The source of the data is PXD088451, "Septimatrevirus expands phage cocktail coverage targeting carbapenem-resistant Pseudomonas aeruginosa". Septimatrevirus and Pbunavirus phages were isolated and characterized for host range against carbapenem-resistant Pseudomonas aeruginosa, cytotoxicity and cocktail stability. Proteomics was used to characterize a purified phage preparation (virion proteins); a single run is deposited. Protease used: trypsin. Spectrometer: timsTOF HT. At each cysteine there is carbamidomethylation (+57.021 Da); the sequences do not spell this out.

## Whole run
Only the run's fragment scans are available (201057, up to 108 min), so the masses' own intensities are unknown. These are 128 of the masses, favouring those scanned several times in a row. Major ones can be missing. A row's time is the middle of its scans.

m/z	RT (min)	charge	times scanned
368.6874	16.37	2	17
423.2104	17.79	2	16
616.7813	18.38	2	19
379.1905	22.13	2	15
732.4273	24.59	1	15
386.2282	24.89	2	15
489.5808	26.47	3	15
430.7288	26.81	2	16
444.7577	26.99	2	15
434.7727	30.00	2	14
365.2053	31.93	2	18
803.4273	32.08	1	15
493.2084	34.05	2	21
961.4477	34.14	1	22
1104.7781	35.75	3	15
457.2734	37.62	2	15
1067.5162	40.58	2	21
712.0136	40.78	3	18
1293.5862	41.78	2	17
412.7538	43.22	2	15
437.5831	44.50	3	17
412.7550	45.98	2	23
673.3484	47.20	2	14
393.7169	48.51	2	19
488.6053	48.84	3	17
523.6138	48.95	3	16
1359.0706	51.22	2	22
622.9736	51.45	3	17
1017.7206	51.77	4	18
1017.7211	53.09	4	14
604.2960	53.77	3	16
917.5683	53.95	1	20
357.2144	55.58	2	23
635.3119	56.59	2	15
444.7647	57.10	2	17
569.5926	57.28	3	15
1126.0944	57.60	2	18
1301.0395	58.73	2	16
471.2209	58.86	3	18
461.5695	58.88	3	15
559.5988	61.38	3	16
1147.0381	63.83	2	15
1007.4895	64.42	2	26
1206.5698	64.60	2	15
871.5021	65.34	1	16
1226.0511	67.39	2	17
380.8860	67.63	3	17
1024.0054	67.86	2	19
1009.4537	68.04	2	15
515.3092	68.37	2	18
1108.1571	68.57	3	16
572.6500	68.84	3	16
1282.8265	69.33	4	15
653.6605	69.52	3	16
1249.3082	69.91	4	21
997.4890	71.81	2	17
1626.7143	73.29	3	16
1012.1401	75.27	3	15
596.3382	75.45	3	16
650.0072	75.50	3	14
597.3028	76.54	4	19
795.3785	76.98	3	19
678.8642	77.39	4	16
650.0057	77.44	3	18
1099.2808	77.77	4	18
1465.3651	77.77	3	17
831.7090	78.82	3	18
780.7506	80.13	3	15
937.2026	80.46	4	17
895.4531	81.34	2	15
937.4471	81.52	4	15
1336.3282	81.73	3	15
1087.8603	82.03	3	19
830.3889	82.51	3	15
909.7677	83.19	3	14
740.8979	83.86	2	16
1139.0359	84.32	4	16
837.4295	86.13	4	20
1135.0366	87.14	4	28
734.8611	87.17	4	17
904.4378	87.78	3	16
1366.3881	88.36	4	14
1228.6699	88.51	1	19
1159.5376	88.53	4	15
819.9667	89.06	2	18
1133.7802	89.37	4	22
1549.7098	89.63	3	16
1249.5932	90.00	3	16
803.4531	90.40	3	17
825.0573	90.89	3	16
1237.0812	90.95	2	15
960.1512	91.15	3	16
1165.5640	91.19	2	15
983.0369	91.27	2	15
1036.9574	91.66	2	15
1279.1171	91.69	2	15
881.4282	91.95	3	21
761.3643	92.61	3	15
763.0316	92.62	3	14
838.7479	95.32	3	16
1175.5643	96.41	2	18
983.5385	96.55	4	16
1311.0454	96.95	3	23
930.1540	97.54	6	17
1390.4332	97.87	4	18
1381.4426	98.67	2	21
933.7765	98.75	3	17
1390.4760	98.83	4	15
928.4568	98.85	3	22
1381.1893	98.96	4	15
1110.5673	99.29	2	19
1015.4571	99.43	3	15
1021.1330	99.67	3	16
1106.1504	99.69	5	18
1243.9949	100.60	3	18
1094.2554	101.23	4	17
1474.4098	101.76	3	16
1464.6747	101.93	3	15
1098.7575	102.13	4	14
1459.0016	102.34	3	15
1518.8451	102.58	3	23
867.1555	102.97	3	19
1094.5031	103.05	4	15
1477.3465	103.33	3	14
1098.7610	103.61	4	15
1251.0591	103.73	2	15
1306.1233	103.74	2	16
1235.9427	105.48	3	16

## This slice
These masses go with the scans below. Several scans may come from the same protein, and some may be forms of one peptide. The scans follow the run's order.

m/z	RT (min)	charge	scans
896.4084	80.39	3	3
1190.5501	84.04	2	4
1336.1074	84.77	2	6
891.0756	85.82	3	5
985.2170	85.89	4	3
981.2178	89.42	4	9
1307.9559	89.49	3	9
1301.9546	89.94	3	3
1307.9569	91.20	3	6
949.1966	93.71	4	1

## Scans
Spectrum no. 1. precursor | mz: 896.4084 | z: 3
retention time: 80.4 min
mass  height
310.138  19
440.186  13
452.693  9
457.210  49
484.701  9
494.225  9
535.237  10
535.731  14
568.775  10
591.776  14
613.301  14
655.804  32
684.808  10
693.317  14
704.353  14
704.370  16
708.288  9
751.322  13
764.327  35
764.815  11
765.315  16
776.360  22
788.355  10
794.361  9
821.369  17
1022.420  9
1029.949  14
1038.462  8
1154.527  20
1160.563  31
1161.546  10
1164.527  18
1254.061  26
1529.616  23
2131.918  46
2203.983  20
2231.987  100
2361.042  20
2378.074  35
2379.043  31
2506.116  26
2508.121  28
Match: KIDENGYM[Oxidation]TIEGCPISSYGVFQY - good
From: Virion protein (A0A6M4B745, Pseudomonas phage Epa15)
Labelled peaks: y3 457.21 | b19 2131.92 | b13^2 764.33 | b21 2378.07 | b11^2 655.80 | y10 1160.56 | b22 2506.12 | y6 776.36 | b21-NH3 2361.04 | y2 310.14 | b10-NH3 1164.53 | y5 613.30 | y3-NH3 440.19

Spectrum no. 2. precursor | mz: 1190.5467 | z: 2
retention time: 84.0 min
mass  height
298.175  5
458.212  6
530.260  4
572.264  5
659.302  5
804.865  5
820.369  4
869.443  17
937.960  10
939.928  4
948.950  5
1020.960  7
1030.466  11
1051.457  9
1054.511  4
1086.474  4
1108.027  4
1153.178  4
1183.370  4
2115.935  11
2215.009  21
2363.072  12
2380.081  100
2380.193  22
Match: KIDENGYMTIEGCPISSYGVF - good
From: Virion protein (A0A6M4B745, Pseudomonas phage Epa15)
Labelled peaks: p 2380.08 | b20 2215.01 | y8 869.44 | b19 2115.94 | b18-H2O^2 1020.96 | y5 572.26 | int PIS 298.18 | y6 659.30 | b14^2 804.87 | y10 1086.47 | b20^2 1108.03 | b7 820.37 | b17-NH3^2 939.93

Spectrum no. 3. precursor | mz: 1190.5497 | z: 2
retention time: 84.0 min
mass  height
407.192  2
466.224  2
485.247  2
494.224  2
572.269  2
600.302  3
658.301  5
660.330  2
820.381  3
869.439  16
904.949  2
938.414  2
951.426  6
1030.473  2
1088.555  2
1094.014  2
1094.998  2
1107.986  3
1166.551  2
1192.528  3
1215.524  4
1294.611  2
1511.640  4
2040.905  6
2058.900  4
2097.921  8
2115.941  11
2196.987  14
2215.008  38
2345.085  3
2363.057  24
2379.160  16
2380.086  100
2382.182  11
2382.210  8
The same precursor as scan 2 and at about the same time. The peaks in common include that scan's b7, b19, b20, y5 and y8.
Match: KIDENGYMTIEGCPISSYGVF - firm
From: Virion protein (A0A6M4B745, Pseudomonas phage Epa15)
Labelled peaks: p 2380.09 | b20 2215.01 | y8 869.44 | b20-H2O 2196.99 | b19 2115.94 | b19-H2O 2097.92 | b8 951.43 | b18-H2O 2040.91 | b18 2058.90 | b13 1511.64 | y11 1215.52 | b20^2 1107.99 | b5 600.30 | b7 820.38 | y5 572.27 | y4 485.25 | b11 1294.61 | int SYGV 407.19

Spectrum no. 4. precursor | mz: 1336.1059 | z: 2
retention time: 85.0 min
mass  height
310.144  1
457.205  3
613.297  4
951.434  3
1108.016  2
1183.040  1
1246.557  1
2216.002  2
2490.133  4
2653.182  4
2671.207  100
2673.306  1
Against scan 1, this peptide measures about 16.01 Da lighter. The peaks in common include scan 1's y2, y3 and y5. Shifted by that mass: scan 1's b22 to 2490.13.
Match: KIDENGYMTIEGCPISSYGVFQY - tentative
From: Virion protein (A0A6M4B745, Pseudomonas phage Epa15), if the peptide is right
Labelled peaks: p 2671.21 | b22 2490.13 | y5 613.30 | b8 951.43 | y3 457.21 | b20^2 1108.02 | y2 310.14

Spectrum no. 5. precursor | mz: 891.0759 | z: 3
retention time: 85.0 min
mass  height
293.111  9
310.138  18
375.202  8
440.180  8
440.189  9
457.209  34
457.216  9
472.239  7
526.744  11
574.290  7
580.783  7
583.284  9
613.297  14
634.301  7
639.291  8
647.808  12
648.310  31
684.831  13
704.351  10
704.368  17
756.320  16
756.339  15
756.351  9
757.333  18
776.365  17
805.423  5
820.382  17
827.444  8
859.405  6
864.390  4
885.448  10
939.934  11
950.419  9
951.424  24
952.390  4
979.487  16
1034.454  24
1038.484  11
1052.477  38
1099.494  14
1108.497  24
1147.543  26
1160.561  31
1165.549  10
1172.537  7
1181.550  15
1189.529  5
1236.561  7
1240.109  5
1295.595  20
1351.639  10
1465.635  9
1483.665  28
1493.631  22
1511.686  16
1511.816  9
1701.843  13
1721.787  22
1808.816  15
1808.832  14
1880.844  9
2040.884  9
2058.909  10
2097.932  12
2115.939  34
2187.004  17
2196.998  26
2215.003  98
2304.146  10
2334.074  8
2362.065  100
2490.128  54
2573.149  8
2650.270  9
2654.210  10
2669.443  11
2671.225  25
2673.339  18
Relative to scan 1, the neutral mass is about 16.00 Da lighter. The peaks in common include scan 1's y2, y3, y5, y6 and y10. Moved by the same mass, divided by the ion's charge: scan 1's b11^2 to 647.81, b13^2 to 756.32, b19 to 2115.94, b21 to 2362.07, b22 to 2490.13.
Match: KIDENGYMTIEGCPISSYGVFQY - firm
From: Virion protein (A0A6M4B745, Pseudomonas phage Epa15)
Labelled peaks: b21 2362.07 | b20 2215.00 | b22 2490.13 | b9 1052.48 | y3 457.21 | b19 2115.94 | y10 1160.56 | b10-H2O 1147.54 | b20-H2O 2197.00 | b8 951.42 | b9-H2O 1034.45 | b13-H2O 1493.63 | b15 1721.79 | y2 310.14 | a20 2187.00 | b7 820.38 | y6 776.37 | b13^2 756.32 | b21^2 1181.55 | b16 1808.82 | b20-NH3^2 1099.49 | y5 613.30 | b11^2 647.81 | b19-H2O 2097.93 | b9^2 526.74 | b17-NH3^2 939.93 | b10 1165.55 | b18 2058.91 | b12 1351.64 | b18-H2O 2040.88 | y8 950.42 | y2-NH3 293.11 | b10^2 583.28 | y3-NH3 440.18 | int VFQ 375.20 | b11-NH3^2 639.29 | a21 2334.07 | b21-H2O^2 1172.54 | b22-H2O^2 1236.56

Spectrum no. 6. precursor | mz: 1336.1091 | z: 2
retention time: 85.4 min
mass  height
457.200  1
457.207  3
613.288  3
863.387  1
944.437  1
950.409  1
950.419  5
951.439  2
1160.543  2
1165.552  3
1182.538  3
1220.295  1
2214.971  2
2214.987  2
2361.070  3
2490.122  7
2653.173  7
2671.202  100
Same neutral mass as scan 5, in a different charge state and at about the same time. Shared peaks include that scan's b10, b20, b22, y3, y5, y8 and y10.
Match: KIDENGYMTIEGCPISSYGVFQY - good
From: Virion protein (A0A6M4B745, Pseudomonas phage Epa15)
Labelled peaks: p 2671.20 | b22 2490.12 | y8 950.42 | y3 457.21 | b10 1165.55 | y5 613.29 | y10 1160.54 | b20 2214.99 | y7 863.39

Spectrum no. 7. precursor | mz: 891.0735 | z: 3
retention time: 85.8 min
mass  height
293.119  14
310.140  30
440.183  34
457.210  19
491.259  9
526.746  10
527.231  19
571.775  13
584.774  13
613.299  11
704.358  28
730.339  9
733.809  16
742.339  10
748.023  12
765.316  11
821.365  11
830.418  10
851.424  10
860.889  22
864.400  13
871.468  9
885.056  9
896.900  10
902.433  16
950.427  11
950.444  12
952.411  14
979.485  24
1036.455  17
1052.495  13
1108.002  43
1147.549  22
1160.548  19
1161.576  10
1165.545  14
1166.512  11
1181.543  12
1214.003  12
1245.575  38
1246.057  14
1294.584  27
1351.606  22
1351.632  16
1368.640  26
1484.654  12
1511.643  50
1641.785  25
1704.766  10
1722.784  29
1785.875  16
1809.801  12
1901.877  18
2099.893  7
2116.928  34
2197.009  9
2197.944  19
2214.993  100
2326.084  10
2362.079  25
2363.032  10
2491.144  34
Same neutral mass as scan 6, at another charge and at about the same time. Recurring here: scan 6's b10, b20, y3, y5, y8 and y10.
Match: KIDENGYMTIEGCPISSYGVFQY - good
From: Virion protein (A0A6M4B745, Pseudomonas phage Epa15)
Labelled peaks: b20 2214.99 | b13 1511.64 | b20^2 1108.00 | b22^2 1245.58 | y3-NH3 440.18 | y2 310.14 | b11 1294.58 | b21 2362.08 | b10-H2O 1147.55 | y3 457.21 | y10 1160.55 | b20-NH3 2197.94 | b12 1351.63 | y2-NH3 293.12 | b10 1165.55 | b21^2 1181.54 | y8 950.43 | y5 613.30 | b9^2 526.75 | b15-NH3 1704.77 | b20-H2O 2197.01 | p-H2O^3 885.06

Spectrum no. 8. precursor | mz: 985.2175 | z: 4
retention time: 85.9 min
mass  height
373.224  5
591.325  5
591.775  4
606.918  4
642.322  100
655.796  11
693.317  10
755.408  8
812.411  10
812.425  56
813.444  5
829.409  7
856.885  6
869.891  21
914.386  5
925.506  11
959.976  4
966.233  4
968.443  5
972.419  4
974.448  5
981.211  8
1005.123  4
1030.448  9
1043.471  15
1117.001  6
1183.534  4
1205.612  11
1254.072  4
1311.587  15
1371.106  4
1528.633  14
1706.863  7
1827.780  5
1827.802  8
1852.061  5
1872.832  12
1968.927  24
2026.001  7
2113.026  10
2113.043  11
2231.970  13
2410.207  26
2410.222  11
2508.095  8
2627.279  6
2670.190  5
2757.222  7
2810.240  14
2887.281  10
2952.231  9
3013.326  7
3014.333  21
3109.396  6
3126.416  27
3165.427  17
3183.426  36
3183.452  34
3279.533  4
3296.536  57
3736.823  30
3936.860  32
Match: KIDEN[Deamidated]GYM[Oxidation]TIEGCPISSYGVFQYSAGQLGLPGDPTR - fair
From: Virion protein (A0A6M4B745, Pseudomonas phage Epa15), if the peptide is right
Labelled peaks: y6 642.32 | b30 3296.54 | y8 812.43 | b29 3183.43 | b28 3126.42 | y23 2410.21 | b27+i 3014.33 | b15^2 869.89 | b29-H2O 3165.43 | b11 1311.59 | b25-H2O 2810.24 | b13 1528.63 | b20 2231.97 | y23^2 1205.61 | y9 925.51 | y20 2113.04 | y7 755.41 | y19 2026.00 | b24 2757.22 | b27 3013.33 | y16 1706.86 | y25 2627.28 | b28-NH3 3109.40 | y12^2 591.33 | b23 2670.19 | y3 373.22 | b10^2 591.78 | b30-NH3 3279.53 | b22^2 1254.07

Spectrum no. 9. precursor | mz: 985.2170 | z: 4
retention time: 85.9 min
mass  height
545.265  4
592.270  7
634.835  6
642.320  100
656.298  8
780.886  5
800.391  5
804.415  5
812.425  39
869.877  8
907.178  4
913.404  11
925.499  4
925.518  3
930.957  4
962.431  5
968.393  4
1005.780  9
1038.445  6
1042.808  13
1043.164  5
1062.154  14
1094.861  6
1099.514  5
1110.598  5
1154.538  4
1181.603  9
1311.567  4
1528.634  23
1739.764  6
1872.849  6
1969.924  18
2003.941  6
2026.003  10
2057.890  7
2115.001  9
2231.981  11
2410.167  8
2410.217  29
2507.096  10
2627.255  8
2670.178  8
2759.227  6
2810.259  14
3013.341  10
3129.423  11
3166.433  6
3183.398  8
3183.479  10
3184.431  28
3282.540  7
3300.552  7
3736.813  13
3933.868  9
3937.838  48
Match: KIDEN[Deamidated]GYM[Oxidation]TIEGCPISSYGVFQYSAGQLGLPGDPTR - fair
From: Virion protein (A0A6M4B745, Pseudomonas phage Epa15), if the peptide is right
Labelled peaks: y6 642.32 | p 3937.84 | y8 812.43 | y23 2410.22 | b13 1528.63 | b25-H2O 2810.26 | b20 2231.98 | b16^2 913.40 | y19 2026.00 | b22 2507.10 | b27 3013.34 | y25 2627.26 | b29 3183.40 | b15^2 869.88 | b23 2670.18 | b11^2 656.30 | b18-H2O 2057.89 | y13^2 634.84 | b29-NH3 3166.43 | b18^2 1038.45 | y11 1110.60 | y5 545.27 | b11 1311.57 | b8 968.39 | y9 925.52

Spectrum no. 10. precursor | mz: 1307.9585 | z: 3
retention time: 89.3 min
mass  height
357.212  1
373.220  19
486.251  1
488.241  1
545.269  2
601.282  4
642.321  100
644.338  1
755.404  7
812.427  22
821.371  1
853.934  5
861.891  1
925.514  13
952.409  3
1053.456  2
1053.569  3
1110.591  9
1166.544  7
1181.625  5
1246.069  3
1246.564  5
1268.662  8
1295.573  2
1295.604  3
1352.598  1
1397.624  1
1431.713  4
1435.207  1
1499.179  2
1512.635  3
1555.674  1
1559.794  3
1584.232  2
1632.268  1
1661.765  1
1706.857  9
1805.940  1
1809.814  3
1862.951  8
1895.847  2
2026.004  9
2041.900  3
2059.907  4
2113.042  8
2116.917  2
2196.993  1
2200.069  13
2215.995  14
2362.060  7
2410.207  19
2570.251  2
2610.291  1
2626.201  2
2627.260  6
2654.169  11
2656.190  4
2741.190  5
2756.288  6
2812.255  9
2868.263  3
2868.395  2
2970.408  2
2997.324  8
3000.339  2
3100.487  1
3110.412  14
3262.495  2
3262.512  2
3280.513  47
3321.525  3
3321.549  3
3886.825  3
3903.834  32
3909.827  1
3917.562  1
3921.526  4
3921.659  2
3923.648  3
Match: KIDEN[Deamidated]GYMTIEGCPISSYGVFQYSAGQLGLPGDPTR - firm
From: Virion protein (A0A6M4B745, Pseudomonas phage Epa15)
Labelled peaks: y6 642.32 | b30 3280.51 | y8 812.43 | y3 373.22 | y23 2410.21 | b20 2216.00 | b28 3110.41 | y21 2200.07 | y9 925.51 | b23 2654.17 | y11 1110.59 | y19 2026.00 | y16 1706.86 | b25 2812.26 | y13 1268.66 | b27 2997.32 | y18 1862.95 | y20 2113.04 | b10 1166.54 | y7 755.40 | y26 2756.29 | y25 2627.26 | b22^2+i 1246.56 | b24 2741.19 | y12 1181.63 | y16^2 853.93 | b5 601.28 | y14 1431.71 | b18 2059.91 | b8 952.41 | b13 1512.64 | b16 1809.81 | y10 1053.57 | y31 3321.55 | b22^2 1246.07 | b18-H2O 2041.90 | y15 1559.79 | b11 1295.57 | y28 2970.41 | b9 1053.46 | b19 2116.92 | y24 2570.25 | b30-H2O 3262.51 | b29^2 1584.23 | y5 545.27 | b27^2 1499.18 | a23 2626.20 | b30-NH3^2 1632.27 | b4 486.25 | y17 1805.94 | b3 357.21 | b15^2 861.89 | b7 821.37 | y4 488.24 | b12 1352.60 | y27^2 1435.21 | b25-H2O^2 1397.62

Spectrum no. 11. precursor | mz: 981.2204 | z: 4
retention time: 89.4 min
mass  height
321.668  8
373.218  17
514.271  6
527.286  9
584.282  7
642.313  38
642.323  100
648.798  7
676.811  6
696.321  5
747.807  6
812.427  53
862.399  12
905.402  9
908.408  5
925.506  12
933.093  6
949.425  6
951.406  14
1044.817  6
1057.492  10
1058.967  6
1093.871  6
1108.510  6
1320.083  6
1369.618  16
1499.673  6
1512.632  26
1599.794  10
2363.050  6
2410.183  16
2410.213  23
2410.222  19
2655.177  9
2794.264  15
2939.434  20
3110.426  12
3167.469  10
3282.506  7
The same neutral mass as scan 10, at another charge and at about the same time. Shared peaks include scan 10's b13, b28, y3, y6, y8, y9 and y23.
Match: KIDEN[Deamidated]GYMTIEGCPISSYGVFQYSAGQLGLPGDPTR - fair
From: Virion protein (A0A6M4B745, Pseudomonas phage Epa15), if the peptide is right
Labelled peaks: y6 642.32 | y8 812.43 | b13 1512.63 | y23 2410.21 | y3 373.22 | b25-H2O 2794.26 | y9 925.51 | b28 3110.43 | b29 3167.47 | y10^2 527.29 | b16^2 905.40 | y6^2 321.67 | b19^2 1058.97 | b20^2 1108.51 | b13-H2O^2 747.81 | b21 2363.05 | b12^2 676.81

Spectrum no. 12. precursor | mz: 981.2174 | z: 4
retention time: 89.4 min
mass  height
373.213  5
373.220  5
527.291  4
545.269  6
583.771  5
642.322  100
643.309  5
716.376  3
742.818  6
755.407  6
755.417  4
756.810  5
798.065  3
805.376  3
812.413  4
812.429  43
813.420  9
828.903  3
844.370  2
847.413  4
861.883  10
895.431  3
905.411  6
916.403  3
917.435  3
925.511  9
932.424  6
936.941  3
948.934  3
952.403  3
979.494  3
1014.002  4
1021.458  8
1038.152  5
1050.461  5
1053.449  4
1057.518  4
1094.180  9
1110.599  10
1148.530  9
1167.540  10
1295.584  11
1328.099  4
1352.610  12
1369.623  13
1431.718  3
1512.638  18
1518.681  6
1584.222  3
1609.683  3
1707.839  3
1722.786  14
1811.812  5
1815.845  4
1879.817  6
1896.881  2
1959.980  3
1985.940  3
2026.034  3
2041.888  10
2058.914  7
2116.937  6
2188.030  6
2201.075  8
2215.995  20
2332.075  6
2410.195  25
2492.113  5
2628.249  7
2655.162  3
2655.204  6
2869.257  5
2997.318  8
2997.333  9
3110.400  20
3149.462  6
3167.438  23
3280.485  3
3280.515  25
Same neutral mass as scan 10, at another charge and at about the same time. Recurring here: that scan's y6, y7, y8, y9, y11, y14, y19 and y23.
Match: KIDEN[Deamidated]GYMTIEGCPISSYGVFQYSAGQLGLPGDPTR - good
From: Virion protein (A0A6M4B745, Pseudomonas phage Epa15)
Labelled peaks: y6 642.32 | y8 812.43 | b30 3280.52 | y23 2410.20 | b29 3167.44 | b20 2216.00 | b28 3110.40 | b13 1512.64 | b15 1722.79 | y26-H2O^2 1369.62 | b12 1352.61 | b11 1295.58 | b18-H2O 2041.89 | y11 1110.60 | b15^2 861.88 | b27 2997.33 | y9 925.51 | b10-H2O 1148.53 | b18-H2O^2 1021.46 | b17-NH3 1879.82 | y5 545.27 | b29-H2O 3149.46 | b16^2 905.41 | b19 2116.94 | y7 755.41 | b10^2 583.77 | y3 373.22 | b19-NH3^2 1050.46 | b13^2 756.81 | b26 2869.26 | y10^2 527.29 | b9 1053.45 | b8 952.40 | b29^2 1584.22 | b14 1609.68 | y14 1431.72 | y14^2 716.38 | y19 2026.03 | b17^2 948.93

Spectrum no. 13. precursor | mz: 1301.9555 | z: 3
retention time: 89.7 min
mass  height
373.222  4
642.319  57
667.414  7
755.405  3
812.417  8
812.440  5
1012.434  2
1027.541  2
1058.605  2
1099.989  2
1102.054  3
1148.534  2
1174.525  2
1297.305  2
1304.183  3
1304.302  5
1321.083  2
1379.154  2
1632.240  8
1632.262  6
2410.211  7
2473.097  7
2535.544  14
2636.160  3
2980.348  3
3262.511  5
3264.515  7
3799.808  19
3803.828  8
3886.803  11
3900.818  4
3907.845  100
Match: KIDEN[Ammonia-loss]GYMTIEGCPISSYGVFQYSAGQLGLPGDPTR - speculative
From: Virion protein (A0A6M4B745, Pseudomonas phage Epa15), if the peptide is right
Labelled peaks: y6 642.32 | y8 812.42 | y23 2410.21 | y30 3264.52 | b22 2473.10 | b30 3262.51 | y3 373.22 | b23 2636.16 | y7 755.41 | b18-H2O^2 1012.43 | b10 1148.53

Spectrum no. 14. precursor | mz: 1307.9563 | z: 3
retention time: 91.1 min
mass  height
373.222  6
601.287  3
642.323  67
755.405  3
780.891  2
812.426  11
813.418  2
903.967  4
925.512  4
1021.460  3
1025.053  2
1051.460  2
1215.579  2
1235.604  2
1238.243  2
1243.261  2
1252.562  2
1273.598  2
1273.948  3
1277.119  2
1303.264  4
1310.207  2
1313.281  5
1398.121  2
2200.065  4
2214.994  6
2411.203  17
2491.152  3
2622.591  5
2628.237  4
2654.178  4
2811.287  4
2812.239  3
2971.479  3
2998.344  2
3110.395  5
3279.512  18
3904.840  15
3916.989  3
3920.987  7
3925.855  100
Same neutral mass as scan 12, at another charge, but 2 min later. The peaks in common include that scan's b28, y3, y6, y7, y8 and y9.
Match: KIDEN[Deamidated]GYMTIEGCPISSYGVFQYSAGQLGLPGDPTR - fair / KIDENGYMTIEGCPISSYGVFQ[Deamidated]YSAGQLGLPGDPTR - speculative
From: Virion protein (A0A6M4B745, Pseudomonas phage Epa15)
Labelled peaks, taking the likeliest candidate: y6 642.32 | y8 812.43 | y3 373.22 | b28 3110.40 | y21 2200.07 | y9 925.51 | b23 2654.18 | b22 2491.15 | b25 2812.24 | y7 755.41 | b18-H2O^2 1021.46 | b5 601.29 | y24-NH3^2 1277.12 | b25-NH3^2 1398.12

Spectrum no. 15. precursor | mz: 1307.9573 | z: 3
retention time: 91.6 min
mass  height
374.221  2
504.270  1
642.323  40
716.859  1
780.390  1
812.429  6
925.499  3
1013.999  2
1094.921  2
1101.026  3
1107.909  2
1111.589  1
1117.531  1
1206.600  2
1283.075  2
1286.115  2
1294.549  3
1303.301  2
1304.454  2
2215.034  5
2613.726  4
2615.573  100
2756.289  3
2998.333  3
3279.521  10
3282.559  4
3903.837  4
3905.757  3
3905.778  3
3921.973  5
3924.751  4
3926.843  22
Match: KIDENGYMTIEGCPISSYGVFQYSAGQ[Deamidated]LGLPGDPTR - good
From: Virion protein (A0A6M4B745, Pseudomonas phage Epa15)
Labelled peaks: y6 642.32 | y8 812.43 | y21^2 1101.03 | y24^2 1286.12 | y19^2 1014.00 | y14^2 716.86

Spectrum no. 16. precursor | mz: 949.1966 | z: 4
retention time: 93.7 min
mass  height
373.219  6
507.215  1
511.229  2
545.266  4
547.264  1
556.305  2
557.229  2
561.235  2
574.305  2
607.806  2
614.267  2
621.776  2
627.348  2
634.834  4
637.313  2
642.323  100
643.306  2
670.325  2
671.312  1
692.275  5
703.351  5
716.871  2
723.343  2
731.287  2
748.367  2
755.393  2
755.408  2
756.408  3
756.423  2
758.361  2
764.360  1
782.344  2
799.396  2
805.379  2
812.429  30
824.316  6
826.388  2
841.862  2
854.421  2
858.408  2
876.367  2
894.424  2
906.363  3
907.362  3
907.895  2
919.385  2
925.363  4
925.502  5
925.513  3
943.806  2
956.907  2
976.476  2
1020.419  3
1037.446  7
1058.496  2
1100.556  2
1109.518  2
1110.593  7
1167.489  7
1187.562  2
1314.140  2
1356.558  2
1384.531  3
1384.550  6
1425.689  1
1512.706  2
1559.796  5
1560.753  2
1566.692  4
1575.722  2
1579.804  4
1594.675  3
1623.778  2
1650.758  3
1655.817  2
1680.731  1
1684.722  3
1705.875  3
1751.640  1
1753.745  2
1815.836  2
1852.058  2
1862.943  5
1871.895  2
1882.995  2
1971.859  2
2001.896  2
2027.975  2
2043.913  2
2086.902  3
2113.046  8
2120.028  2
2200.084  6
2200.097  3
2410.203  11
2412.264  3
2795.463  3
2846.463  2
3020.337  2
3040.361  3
Relative to scan 12, the neutral mass is about 128.08 Da lighter. Shared peaks include scan 12's y3, y5, y6, y7, y8, y9, y11 and y23. Moved by the same mass: that scan's b8 to 824.32 (b7 here), b9 to 925.36 (b8 here), b11 to 1167.49 (b10 here), b13 to 1384.53 (b12 here), b15 to 1594.68 (b14 here).
Match: IDEN[Deamidated]GYMTIEGCPISSYGVFQYSAGQLGLPGDPTR - good
From: Virion protein (A0A6M4B745, Pseudomonas phage Epa15)
Labelled peaks: y6 642.32 | y8 812.43 | y23 2410.20 | y20 2113.05 | b10 1167.49 | y11 1110.59 | b7 824.32 | y21 2200.08 | y3 373.22 | y15 1559.80 | y18 1862.94 | b8 925.36 | a14 1566.69 | y5 545.27 | y13^2 634.83 | y9 925.51 | b14 1594.68 | b8-H2O 907.36 | b12 1384.53 | y7 755.41 | y25^2 1314.14 | y30-H2O^2 1623.78

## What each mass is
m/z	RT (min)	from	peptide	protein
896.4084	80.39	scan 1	KIDENGYM[Oxidation]TIEGCPISSYGVFQY	Virion protein (A0A6M4B745)
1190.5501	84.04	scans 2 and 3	KIDENGYMTIEGCPISSYGVF	Virion protein (A0A6M4B745)
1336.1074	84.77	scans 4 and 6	KIDENGYMTIEGCPISSYGVFQY	Virion protein (A0A6M4B745)
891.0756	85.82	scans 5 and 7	KIDENGYMTIEGCPISSYGVFQY	Virion protein (A0A6M4B745)
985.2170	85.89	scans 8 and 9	KIDEN[Deamidated]GYM[Oxidation]TIEGCPISSYGVFQYSAGQLGLPGDPTR (uncertain)	Virion protein (A0A6M4B745), if the peptide is right
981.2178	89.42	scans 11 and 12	KIDEN[Deamidated]GYMTIEGCPISSYGVFQYSAGQLGLPGDPTR	Virion protein (A0A6M4B745)
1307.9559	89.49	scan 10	KIDEN[Deamidated]GYMTIEGCPISSYGVFQYSAGQLGLPGDPTR	Virion protein (A0A6M4B745)
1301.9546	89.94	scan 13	KIDEN[Ammonia-loss]GYMTIEGCPISSYGVFQYSAGQLGLPGDPTR (only a guess)	Virion protein (A0A6M4B745), if the peptide is right
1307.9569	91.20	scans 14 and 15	KIDENGYMTIEGCPISSYGVFQYSAGQ[Deamidated]LGLPGDPTR	Virion protein (A0A6M4B745)
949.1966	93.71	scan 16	IDEN[Deamidated]GYMTIEGCPISSYGVFQYSAGQLGLPGDPTR	Virion protein (A0A6M4B745)

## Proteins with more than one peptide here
- Scans 1, 2, 3, 5, 6, 7, 10, 12, 14, 15 and 16: 4 peptides of Virion protein (A0A6M4B745, Pseudomonas phage Epa15). These scans cover residues 7-42 of its 477 residues. Scans 4, 8, 9, 11 and 13 may belong here too.